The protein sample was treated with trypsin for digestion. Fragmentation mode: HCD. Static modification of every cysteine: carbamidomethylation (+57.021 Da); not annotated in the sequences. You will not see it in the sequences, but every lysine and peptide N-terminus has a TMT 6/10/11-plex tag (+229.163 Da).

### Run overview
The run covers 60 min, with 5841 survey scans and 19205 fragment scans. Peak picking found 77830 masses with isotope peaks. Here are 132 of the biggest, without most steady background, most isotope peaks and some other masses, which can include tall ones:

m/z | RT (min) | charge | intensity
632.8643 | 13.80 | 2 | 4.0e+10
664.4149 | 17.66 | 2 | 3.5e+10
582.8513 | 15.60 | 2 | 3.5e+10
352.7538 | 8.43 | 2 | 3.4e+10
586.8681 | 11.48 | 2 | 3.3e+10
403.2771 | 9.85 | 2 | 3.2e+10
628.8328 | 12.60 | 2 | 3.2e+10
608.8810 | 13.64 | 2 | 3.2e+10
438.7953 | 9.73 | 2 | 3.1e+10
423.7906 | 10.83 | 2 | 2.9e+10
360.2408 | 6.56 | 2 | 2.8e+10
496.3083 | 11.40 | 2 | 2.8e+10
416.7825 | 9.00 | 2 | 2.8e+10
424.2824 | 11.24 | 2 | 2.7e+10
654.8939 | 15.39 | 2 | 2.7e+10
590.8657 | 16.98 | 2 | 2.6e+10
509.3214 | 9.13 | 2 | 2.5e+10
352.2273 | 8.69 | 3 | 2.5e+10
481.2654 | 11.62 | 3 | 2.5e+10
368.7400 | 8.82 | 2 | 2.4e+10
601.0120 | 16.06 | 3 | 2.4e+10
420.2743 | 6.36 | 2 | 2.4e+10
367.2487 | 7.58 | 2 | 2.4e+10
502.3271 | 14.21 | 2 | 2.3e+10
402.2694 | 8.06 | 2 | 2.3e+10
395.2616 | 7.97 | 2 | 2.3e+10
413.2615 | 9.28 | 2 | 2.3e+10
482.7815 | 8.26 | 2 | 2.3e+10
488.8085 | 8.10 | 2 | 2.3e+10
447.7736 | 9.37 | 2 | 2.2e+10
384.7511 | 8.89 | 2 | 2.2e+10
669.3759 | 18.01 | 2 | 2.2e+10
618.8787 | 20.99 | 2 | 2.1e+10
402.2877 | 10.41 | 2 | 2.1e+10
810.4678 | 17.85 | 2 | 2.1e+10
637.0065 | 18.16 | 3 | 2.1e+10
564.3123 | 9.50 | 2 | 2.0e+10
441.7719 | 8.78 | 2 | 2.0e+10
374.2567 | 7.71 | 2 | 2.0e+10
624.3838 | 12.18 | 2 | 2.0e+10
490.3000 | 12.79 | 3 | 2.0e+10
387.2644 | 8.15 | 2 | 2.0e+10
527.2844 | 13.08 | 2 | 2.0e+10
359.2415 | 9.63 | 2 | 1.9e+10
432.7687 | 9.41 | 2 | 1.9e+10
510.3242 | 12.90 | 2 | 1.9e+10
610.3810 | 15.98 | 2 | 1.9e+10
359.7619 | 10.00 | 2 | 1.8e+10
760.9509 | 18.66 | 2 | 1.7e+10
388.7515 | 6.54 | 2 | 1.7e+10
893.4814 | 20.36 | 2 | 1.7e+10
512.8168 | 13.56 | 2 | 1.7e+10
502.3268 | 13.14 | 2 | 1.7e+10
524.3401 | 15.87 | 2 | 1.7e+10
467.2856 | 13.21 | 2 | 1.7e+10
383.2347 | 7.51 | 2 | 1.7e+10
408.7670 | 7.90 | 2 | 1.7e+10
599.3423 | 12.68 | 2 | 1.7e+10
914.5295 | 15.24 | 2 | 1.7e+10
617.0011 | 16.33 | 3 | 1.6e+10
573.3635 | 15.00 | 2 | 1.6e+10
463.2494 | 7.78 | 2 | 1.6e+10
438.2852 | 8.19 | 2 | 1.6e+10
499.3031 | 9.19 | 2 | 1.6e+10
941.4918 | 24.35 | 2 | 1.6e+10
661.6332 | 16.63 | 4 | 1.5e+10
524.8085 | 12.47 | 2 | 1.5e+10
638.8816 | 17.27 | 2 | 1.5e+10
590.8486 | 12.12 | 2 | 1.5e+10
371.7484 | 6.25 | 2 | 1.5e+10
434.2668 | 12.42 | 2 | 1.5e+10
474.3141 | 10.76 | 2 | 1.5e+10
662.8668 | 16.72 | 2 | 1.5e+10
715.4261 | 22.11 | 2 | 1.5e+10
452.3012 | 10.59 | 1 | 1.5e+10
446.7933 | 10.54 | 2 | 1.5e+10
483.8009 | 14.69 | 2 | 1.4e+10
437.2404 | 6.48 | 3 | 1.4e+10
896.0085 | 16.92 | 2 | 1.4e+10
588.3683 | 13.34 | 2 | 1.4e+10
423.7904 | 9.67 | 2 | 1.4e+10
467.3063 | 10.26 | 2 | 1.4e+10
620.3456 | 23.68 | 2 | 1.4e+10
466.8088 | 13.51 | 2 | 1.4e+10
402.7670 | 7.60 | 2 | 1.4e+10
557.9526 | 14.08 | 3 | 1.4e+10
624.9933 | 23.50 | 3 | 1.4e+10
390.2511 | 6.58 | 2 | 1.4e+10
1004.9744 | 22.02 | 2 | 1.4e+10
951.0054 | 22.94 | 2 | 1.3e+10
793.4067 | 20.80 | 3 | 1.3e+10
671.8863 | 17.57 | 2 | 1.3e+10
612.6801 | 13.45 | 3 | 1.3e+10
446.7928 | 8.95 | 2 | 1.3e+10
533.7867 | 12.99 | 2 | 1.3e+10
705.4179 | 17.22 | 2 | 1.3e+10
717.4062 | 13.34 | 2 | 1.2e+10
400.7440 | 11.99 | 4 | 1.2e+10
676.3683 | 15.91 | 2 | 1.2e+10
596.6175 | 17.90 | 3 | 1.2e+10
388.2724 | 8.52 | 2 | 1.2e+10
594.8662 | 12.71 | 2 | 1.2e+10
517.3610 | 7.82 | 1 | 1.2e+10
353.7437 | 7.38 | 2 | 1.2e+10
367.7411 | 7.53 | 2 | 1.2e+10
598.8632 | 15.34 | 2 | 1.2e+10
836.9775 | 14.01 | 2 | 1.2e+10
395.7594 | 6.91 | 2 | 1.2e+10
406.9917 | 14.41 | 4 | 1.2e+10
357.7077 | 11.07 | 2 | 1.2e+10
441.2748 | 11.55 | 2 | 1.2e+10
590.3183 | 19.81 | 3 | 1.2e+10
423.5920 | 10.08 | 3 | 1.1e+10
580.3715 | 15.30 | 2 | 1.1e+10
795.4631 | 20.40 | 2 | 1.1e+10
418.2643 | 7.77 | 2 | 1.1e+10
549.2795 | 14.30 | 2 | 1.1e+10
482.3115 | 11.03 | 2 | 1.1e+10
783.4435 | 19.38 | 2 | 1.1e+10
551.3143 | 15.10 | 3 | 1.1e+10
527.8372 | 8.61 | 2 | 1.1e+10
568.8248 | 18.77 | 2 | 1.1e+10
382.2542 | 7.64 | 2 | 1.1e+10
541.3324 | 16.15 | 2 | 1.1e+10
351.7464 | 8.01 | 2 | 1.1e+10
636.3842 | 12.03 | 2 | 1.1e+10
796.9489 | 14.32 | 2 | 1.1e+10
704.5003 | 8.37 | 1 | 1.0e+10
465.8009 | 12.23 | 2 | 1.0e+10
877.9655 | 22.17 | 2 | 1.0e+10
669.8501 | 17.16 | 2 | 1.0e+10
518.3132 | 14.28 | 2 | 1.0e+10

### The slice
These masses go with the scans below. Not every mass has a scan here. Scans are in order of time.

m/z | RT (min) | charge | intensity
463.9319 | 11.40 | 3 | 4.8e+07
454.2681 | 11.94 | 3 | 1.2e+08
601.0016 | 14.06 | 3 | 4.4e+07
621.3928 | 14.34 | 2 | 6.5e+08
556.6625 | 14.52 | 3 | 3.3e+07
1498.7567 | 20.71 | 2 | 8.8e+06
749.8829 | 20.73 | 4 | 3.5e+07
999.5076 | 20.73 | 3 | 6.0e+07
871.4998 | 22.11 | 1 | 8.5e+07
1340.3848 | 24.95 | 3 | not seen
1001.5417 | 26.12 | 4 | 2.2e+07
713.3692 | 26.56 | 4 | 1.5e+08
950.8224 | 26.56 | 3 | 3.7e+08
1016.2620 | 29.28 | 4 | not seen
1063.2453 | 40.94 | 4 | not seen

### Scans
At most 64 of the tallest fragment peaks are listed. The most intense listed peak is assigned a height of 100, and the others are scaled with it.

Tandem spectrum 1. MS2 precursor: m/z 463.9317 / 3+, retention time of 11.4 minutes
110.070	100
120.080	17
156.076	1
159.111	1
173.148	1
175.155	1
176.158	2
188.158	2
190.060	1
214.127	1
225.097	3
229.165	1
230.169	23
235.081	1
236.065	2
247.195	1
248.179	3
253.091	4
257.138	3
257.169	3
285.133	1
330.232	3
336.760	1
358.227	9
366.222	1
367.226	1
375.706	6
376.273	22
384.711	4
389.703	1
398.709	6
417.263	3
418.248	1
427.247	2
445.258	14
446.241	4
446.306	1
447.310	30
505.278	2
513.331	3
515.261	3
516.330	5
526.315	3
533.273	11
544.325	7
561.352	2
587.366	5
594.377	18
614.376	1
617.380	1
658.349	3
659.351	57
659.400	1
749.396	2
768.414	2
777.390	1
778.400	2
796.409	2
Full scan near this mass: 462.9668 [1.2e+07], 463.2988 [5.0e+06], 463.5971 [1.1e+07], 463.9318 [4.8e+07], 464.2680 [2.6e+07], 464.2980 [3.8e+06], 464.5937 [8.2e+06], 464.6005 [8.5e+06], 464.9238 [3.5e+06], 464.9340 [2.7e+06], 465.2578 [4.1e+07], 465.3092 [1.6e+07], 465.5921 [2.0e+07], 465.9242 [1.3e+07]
Peptide candidates:
- QSVDHFAK (99%)
Annotated peaks: 110.070 = imm(H) | 659.351 = b4 | 447.310 = y2 | 230.169 = whole tag | 376.273 = y1 | 594.377 = y3 | 120.080 = imm(F) | 445.258 = b2 | 358.227 = b1 | 544.325 = b3 | 398.709 = b5^2+ | 516.330 = a3 | 253.091 = int(DH) | 417.263 = a2 | 225.097 = int(DH-CO) | 330.232 = a1 | 257.138 = int(HF-CO) | 526.315 = b3-H2O | 427.247 = b2-H2O | 796.409 = b5 | 778.400 = b5-H2O | 768.414 = a5 | 389.703 = b5-H2O^2+ | 285.133 = int(HF) | 366.222 = y4^2+

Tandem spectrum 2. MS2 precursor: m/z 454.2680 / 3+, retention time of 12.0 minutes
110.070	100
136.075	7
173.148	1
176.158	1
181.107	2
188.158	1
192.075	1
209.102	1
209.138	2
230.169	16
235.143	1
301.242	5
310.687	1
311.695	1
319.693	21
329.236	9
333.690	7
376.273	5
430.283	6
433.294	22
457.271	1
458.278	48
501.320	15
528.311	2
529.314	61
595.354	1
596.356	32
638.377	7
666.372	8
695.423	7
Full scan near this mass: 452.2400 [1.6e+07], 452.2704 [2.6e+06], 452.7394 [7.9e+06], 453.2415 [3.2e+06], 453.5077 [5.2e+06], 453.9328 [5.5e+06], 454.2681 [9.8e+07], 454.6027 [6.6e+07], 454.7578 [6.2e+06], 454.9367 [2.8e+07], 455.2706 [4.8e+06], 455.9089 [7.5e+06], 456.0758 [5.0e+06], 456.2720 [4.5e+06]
Peptide candidates:
- VEAHVYGK (99%)
Annotated peaks: 110.070 = imm(H) | 529.314 = b3 | 458.278 = b2 | 596.356 = y3 | 433.294 = y2 | 230.169 = whole tag | 501.320 = a3 | 329.236 = b1 | 666.372 = b4 | 638.377 = a4 | 136.075 = imm(Y) | 695.423 = y4 | 333.690 = b4^2+ | 430.283 = a2 | 376.273 = y1 | 301.242 = a1 | 181.107 = int(AH-CO) | 209.102 = int(AH)

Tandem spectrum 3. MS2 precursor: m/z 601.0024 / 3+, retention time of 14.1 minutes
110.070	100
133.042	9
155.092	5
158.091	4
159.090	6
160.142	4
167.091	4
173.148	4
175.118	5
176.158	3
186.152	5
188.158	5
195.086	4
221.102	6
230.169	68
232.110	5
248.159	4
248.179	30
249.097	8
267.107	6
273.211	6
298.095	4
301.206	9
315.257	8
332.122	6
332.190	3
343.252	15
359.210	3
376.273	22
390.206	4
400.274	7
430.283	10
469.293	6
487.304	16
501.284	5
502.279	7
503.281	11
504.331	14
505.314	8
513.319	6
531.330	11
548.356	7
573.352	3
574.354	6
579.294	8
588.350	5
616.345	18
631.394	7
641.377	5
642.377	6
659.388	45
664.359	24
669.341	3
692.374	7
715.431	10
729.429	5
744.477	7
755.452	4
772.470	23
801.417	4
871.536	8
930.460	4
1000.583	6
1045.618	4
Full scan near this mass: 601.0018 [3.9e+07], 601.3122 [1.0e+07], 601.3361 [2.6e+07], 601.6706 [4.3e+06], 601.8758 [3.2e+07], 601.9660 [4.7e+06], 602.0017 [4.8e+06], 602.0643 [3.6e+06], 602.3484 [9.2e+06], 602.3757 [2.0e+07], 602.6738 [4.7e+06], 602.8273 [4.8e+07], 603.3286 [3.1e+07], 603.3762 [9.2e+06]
Peptide candidates:
- LSTQLVEHCQK (99%)
Annotated peaks: 110.070 = imm(H) | 230.169 = whole tag | 659.388 = b4 | 664.359 = y3 | 772.470 = b5 | 376.273 = y1 | 487.304 = y2-NH3 | 343.252 = b1 | 504.331 = y2 | 531.330 = b3 | 430.283 = b2 | 133.042 = imm(C(cam)) | 315.257 = a1 | 871.536 = b6 | 249.097 = int(EH-H2O) | 744.477 = a5 | 631.394 = a4 | 267.107 = int(EH) | 513.319 = b3-H2O | 1000.583 = b7 | 641.377 = b4-H2O | 298.095 = int(HC) | 930.460 = y5 | 801.417 = y4

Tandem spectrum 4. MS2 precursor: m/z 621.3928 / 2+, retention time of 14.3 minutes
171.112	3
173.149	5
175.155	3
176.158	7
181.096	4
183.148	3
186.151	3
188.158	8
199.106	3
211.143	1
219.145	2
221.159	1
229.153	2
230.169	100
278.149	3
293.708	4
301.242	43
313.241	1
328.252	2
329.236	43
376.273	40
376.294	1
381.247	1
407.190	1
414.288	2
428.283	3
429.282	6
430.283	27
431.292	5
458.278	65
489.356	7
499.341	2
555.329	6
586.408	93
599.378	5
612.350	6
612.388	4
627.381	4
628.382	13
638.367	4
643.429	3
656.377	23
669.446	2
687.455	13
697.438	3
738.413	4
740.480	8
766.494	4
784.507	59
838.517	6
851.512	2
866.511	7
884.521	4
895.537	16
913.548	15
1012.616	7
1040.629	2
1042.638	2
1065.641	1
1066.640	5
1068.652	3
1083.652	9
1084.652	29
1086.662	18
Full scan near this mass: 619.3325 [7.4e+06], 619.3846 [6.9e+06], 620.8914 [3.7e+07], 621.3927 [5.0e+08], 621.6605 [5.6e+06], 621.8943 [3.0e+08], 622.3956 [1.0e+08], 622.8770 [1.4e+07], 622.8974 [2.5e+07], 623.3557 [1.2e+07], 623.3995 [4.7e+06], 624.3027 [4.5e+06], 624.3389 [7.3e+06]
Peptide candidates:
- VEPTPLK (99%)
Annotated peaks: 230.169 = whole tag | 586.408 = y3 | 458.278 = b2 | 784.507 = y5 | 329.236 = b1 | 301.242 = a1 | 376.273 = y1 | 430.283 = a2 | 656.377 = b4 | 895.537 = y6-H2O | 913.548 = y6 | 687.455 = y4 | 628.382 = a4 | 866.511 = b6 | 489.356 = y2 | 555.329 = b3 | 838.517 = a6 | 612.388 = parent-H2O^2+ | 638.367 = b4-H2O | 766.494 = y5-H2O | 181.096 = int(PT-H2O) | 199.106 = int(PT) | 171.112 = int(PT-CO) | 183.148 = int(PL-CO) | 669.446 = y4-H2O | 211.143 = int(PL)

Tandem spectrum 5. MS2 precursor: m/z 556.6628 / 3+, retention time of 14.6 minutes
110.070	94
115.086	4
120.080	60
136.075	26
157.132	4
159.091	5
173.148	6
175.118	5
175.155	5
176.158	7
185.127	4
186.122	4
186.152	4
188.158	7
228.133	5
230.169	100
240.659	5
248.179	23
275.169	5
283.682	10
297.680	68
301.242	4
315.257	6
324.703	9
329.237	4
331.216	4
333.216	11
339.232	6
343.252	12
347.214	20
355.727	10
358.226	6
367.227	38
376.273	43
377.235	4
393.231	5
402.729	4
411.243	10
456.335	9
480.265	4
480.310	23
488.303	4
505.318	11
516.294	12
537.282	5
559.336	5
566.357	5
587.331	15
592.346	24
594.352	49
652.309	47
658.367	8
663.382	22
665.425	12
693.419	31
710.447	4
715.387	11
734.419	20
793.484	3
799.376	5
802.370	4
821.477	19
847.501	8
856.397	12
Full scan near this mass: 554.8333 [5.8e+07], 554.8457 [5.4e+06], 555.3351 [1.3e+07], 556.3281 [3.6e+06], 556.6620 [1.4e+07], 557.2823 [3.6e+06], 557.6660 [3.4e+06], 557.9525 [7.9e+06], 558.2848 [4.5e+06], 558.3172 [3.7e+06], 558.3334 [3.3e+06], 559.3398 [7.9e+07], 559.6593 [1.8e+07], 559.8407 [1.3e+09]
Peptide candidates:
- HLNVQIAASEK (99%)
Annotated peaks: 230.169 = whole tag | 110.070 = imm(H) | 297.680 = b3^2+ | 594.352 = b3 | 376.273 = y1 | 367.227 = b1 | 693.419 = b4 | 592.346 = y3 | 480.310 = b2 | 663.382 = y4 | 347.214 = b4^2+ | 734.419 = y5 | 821.477 = b5 | 665.425 = a4 | 505.318 = y2 | 411.243 = b5^2+ | 847.501 = y6 | 339.232 = a1 | 566.357 = a3 | 240.659 = b2^2+ | 228.133 = int(LN) | 402.729 = b5-NH3^2+ | 185.127 = int(IA) | 157.132 = int(IA-CO) | 793.484 = a5

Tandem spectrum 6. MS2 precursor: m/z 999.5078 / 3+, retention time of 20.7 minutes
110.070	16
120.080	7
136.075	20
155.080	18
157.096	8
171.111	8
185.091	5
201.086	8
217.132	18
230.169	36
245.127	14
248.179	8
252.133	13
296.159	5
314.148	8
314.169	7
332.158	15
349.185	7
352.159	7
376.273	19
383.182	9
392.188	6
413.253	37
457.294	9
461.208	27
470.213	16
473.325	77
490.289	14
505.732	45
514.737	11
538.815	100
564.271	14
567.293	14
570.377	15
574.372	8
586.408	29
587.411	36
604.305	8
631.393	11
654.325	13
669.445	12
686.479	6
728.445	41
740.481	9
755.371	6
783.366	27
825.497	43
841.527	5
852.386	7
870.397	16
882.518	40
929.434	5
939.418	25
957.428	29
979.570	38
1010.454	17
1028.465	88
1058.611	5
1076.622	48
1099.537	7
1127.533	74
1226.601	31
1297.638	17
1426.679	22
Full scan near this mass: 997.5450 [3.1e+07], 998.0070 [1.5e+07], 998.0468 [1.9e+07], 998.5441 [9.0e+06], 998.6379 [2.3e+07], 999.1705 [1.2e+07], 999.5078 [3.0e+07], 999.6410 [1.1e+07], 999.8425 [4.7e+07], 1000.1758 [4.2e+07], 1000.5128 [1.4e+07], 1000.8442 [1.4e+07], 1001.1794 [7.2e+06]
Peptide candidates:
- SSYSESSAVVAEYPFSPPGPPGTPK (99%)
Annotated peaks: 538.815 = y9^2+ | 1028.465 = b8 | 473.325 = y2 | 1127.533 = b9 | 1076.622 = y9 | 825.497 = y6 | 728.445 = y5 | 882.518 = y7 | 979.570 = y8 | 413.253 = y6^2+ | 230.169 = whole tag | 1226.601 = b10 | 957.428 = b7 | 783.366 = b5 | 939.418 = b7-H2O | 1426.679 = b12 | 136.075 = imm(Y) | 376.273 = y1 | 155.080 = int(PG) | 217.132 = int(PF-CO) | 1297.638 = b11 | 1010.454 = b8-H2O | 870.397 = b6 | 332.158 = int(PFS) | 245.127 = int(PF) | 567.293 = b3 | 490.289 = y8^2+ | 654.325 = b4 | 252.133 = int(PPG) | 631.393 = y4 | 201.086 = int(AE) | 574.372 = y3 | 171.111 = int(AV) | 314.148 = int(PFS-H2O) | 157.096 = int(SP-CO) | 120.080 = imm(F) | 852.386 = b6-H2O | 1099.537 = a9 | 349.185 = int(PPGP) | 755.371 = a5 | 1058.611 = y9-H2O | 929.434 = a7 | 185.091 = int(SP)

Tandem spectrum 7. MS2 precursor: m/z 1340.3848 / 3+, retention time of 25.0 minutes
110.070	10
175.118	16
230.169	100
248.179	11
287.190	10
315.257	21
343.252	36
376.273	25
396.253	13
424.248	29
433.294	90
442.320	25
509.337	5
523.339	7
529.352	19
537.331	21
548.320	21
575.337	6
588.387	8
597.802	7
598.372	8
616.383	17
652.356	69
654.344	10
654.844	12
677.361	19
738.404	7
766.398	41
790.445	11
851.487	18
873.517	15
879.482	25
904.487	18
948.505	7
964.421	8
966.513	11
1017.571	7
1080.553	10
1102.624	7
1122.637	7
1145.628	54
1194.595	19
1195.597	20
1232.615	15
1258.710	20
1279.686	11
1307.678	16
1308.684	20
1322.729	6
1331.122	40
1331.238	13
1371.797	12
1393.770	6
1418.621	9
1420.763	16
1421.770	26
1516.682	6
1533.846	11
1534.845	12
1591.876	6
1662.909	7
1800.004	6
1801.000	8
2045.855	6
Peptide candidates:
- IVEKPEPM(+15.99)TVTTGNPFTLECVVAGTPELSAK (60%)
- something else (40%)
Annotated peaks: 230.169 = whole tag | 343.252 = b1 | 376.273 = y1 | 442.320 = b2 | 315.257 = a1 | 873.517 = y6 | 1801.000 = b12 | 1102.624 = y9

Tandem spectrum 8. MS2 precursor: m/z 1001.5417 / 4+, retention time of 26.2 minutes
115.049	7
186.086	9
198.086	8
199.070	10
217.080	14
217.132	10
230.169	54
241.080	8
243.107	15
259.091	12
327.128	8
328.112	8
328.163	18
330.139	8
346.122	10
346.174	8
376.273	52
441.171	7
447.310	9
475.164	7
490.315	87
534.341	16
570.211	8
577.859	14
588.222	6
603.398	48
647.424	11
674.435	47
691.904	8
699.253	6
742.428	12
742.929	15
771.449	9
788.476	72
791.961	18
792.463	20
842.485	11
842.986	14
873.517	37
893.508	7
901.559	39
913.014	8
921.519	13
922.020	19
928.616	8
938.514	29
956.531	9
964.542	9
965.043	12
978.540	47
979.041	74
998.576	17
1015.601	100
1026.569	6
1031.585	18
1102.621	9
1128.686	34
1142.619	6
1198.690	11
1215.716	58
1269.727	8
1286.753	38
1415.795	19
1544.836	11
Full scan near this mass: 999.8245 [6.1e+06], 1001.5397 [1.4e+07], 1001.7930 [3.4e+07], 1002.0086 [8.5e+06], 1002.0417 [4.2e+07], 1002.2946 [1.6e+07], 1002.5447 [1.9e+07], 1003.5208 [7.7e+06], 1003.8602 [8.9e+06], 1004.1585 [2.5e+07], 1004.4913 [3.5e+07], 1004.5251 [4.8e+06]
Peptide candidates:
- IVEKPEPMTVTTGNPFTLECVVAGTPELSAK (99%)
Annotated peaks: 979.041 = b14^2+ isotope | 230.169 = whole tag | 376.273 = y1 | 978.540 = b14^2+ | 873.517 = y6 | 792.463 = b10^2+ isotope | 922.020 = b13^2+ isotope | 328.163 = int(PFT-H2O) | 1031.585 = y8 | 791.961 = b10^2+ | 534.341 = y3 | 742.929 = b9^2+ isotope | 842.986 = b11^2+ isotope | 577.859 = b6^2+ | 921.519 = b13^2+ | 742.428 = b9^2+ | 842.485 = b11^2+ | 647.424 = y4 | 1102.621 = y9 | 447.310 = y2 | 928.616 = b4 | 913.014 = b13-NH3^2+ | 691.904 = b8^2+ | 346.174 = int(PFT) | 1142.619 = b17-NH3^2+

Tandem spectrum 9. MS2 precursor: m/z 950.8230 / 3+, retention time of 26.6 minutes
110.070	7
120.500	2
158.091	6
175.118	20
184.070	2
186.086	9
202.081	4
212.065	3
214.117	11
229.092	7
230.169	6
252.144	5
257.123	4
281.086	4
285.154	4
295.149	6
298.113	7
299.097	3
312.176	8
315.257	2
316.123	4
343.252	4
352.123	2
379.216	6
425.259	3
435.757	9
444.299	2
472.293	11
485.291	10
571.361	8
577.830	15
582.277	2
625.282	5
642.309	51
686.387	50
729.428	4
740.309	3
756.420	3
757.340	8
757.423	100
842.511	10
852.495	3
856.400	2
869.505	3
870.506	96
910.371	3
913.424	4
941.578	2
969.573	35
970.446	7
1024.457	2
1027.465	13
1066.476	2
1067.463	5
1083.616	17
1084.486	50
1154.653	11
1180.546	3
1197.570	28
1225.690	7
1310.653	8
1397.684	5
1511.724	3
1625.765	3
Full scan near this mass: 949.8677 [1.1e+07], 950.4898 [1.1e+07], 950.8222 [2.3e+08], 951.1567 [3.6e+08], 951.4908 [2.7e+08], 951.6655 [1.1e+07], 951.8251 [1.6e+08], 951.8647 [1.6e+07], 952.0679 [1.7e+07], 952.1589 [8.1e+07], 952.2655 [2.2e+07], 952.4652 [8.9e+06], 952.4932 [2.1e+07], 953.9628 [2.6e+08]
Peptide candidates:
- LEVDAIVNAANNSLLGGGGVDGCIHR (99%)
Annotated peaks: 757.423 = b5 | 870.506 = b6 | 642.309 = y5 | 1084.486 = y11 | 686.387 = b4 | 969.573 = b7 | 1197.570 = y12 | 175.118 = y1 | 1083.616 = b8 | 1027.465 = y10 | 1154.653 = b9 | 472.293 = b2 | 214.117 = int(VN) | 842.511 = a6 | 186.086 = int(NA) | 757.340 = y6 | 312.176 = y2 | 571.361 = b3 | 1310.653 = y13 | 229.092 = int(NN) | 110.070 = imm(H) | 1225.690 = b10 | 970.446 = y9 | 298.113 = int(NNS-H2O) | 158.091 = y1-NH3 | 230.169 = whole tag | 295.149 = y2-NH3 | 1067.463 = y11-NH3 | 1397.684 = y14 | 625.282 = y5-NH3 | 913.424 = y8 | 343.252 = b1 | 729.428 = a5 | 285.154 = int(VNA) | 202.081 = int(NS) | 316.123 = int(NNS) | 257.123 = int(NAA) | 1511.724 = y15 | 740.309 = y6-NH3 | 852.495 = b6-H2O | 425.259 = y3 | 1625.765 = y16 | 1180.546 = y12-NH3 | 315.257 = a1 | 184.070 = int(NS-H2O) | 856.400 = y7 | 941.578 = a7 | 444.299 = a2 | 1066.476 = y11-H2O

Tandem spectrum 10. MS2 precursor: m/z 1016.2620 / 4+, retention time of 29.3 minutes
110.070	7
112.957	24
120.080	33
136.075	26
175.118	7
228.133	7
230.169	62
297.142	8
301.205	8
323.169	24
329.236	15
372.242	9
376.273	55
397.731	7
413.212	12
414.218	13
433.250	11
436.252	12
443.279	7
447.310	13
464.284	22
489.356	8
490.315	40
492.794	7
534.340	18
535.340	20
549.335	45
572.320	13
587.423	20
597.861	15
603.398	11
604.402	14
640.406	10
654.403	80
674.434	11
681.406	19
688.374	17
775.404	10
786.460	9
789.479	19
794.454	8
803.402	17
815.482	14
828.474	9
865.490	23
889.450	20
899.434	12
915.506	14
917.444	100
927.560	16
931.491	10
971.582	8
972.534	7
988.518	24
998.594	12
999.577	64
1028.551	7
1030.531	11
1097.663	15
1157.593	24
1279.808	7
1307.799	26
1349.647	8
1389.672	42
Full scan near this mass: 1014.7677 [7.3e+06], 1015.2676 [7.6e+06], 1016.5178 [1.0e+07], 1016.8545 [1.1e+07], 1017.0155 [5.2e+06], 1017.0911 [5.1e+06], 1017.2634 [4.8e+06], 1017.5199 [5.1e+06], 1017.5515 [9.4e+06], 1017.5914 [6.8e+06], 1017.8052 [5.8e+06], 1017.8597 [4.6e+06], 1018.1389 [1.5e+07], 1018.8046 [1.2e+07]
Peptide candidates:
- KPQN(+0.98)GIPLPPQIFNEEQYCGDFDSFFSAK (90%)
- KPQ(+0.98)NGIPLPPQIFNEEQYCGDFDSFFSAK (5%)
Localization is not certain.
Annotated peaks for the leading candidate: 654.403 = b8^2+ | 230.169 = whole tag | 376.273 = y1 | 549.335 = b6^2+ | 120.080 = imm(F) | 136.075 = imm(Y) | 1307.799 = b8 | 323.169 = int(PPQ) | 464.284 = b4^2+ | 587.423 = b1 | 681.406 = y4 | 534.340 = y3 | 927.560 = b4 | 1097.663 = b6 | 597.861 = b7^2+ | 915.506 = y6 | 815.482 = b11^2+ | 447.310 = y2 | 436.252 = int(LPPQ) | 1030.531 = y7 | 828.474 = y5 | 1349.647 = y10 | 492.794 = b5^2+ | 1279.808 = a8

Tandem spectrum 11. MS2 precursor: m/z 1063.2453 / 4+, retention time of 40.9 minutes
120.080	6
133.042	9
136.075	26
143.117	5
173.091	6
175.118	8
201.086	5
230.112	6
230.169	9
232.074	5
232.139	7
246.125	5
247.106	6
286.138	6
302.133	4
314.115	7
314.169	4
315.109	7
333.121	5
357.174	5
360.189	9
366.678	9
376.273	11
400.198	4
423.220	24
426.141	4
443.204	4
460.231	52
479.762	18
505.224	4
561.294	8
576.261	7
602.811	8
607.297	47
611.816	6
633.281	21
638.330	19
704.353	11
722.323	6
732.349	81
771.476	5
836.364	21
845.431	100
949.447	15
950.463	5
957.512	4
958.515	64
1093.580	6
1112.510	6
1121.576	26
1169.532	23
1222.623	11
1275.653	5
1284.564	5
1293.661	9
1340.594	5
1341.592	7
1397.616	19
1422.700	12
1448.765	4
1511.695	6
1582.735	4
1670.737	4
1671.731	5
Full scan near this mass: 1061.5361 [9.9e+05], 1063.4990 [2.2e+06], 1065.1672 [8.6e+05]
Peptide candidates:
- DCAGVILYTAECATQVALDGIQCLGGN(+0.98)GYINDFPMGR (20%)
- DCAGVILYTAECATQ(+0.98)VALDGIQCLGGNGYINDFPMGR (15%)
- DCAGVILYTAECATQVALDGIQ(+0.98)CLGGNGYINDFPMGR (15%)
- DCAGVILYTAECATQVALDGIQCLGGNGYINDFPMGR picked at isotope +1 (5%)
- something else (45%)
Annotated peaks for the leading candidate: 845.431 = b6 | 732.349 = b5 | 958.515 = b7 | 460.231 = y4 | 607.297 = y5 | 136.075 = imm(Y) | 1121.576 = b8 | 1169.532 = y10 | 836.364 = y7 | 633.281 = b4 | 949.447 = y8 | 1422.700 = b11 | 704.353 = a5 | 1222.623 = b9 | 230.169 = whole tag | 133.042 = imm(C(cam)) | 1293.661 = b10 | 175.118 = y1 | 315.109 = int(CAT-H2O) | 232.139 = y2 | 576.261 = b3 | 120.080 = imm(F) | 1511.695 = y14 | 722.323 = y6 | 1093.580 = a8 | 230.112 = int(TQ) | 286.138 = int(LDG) | 1112.510 = y9 | 173.091 = int(TA) | 1275.653 = b10-H2O | 232.074 = int(CA) | 357.174 = int(ALDG) | 1284.564 = y11 | 201.086 = int(AE) | 333.121 = int(CAT) | 302.133 = int(TAE) | 443.204 = y4-NH3 | 505.224 = b2 | 1582.735 = b12

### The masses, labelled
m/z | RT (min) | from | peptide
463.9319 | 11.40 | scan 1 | QSVDHFAK
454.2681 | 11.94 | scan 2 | VEAHVYGK
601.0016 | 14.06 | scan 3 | LSTQLVEHCQK
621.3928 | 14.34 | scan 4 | VEPTPLK
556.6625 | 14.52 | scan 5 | HLNVQIAASEK
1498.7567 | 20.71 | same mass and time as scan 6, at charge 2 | SSYSESSAVVAEYPFSPPGPPGTPK
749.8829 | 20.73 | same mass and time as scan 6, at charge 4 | SSYSESSAVVAEYPFSPPGPPGTPK
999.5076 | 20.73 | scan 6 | SSYSESSAVVAEYPFSPPGPPGTPK
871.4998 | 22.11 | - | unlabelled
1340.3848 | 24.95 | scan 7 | IVEKPEPM(+15.99)TVTTGNPFTLECVVAGTPELSAK (uncertain)
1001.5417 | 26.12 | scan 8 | IVEKPEPMTVTTGNPFTLECVVAGTPELSAK
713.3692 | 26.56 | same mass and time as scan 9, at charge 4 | LEVDAIVNAANNSLLGGGGVDGCIHR
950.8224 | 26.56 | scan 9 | LEVDAIVNAANNSLLGGGGVDGCIHR
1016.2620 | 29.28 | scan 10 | KPQN(+0.98)GIPLPPQIFNEEQYCGDFDSFFSAK (site uncertain)
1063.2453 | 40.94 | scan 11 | DCAGVILYTAECATQVALDGIQCLGGN(+0.98)GYINDFPMGR (only a guess)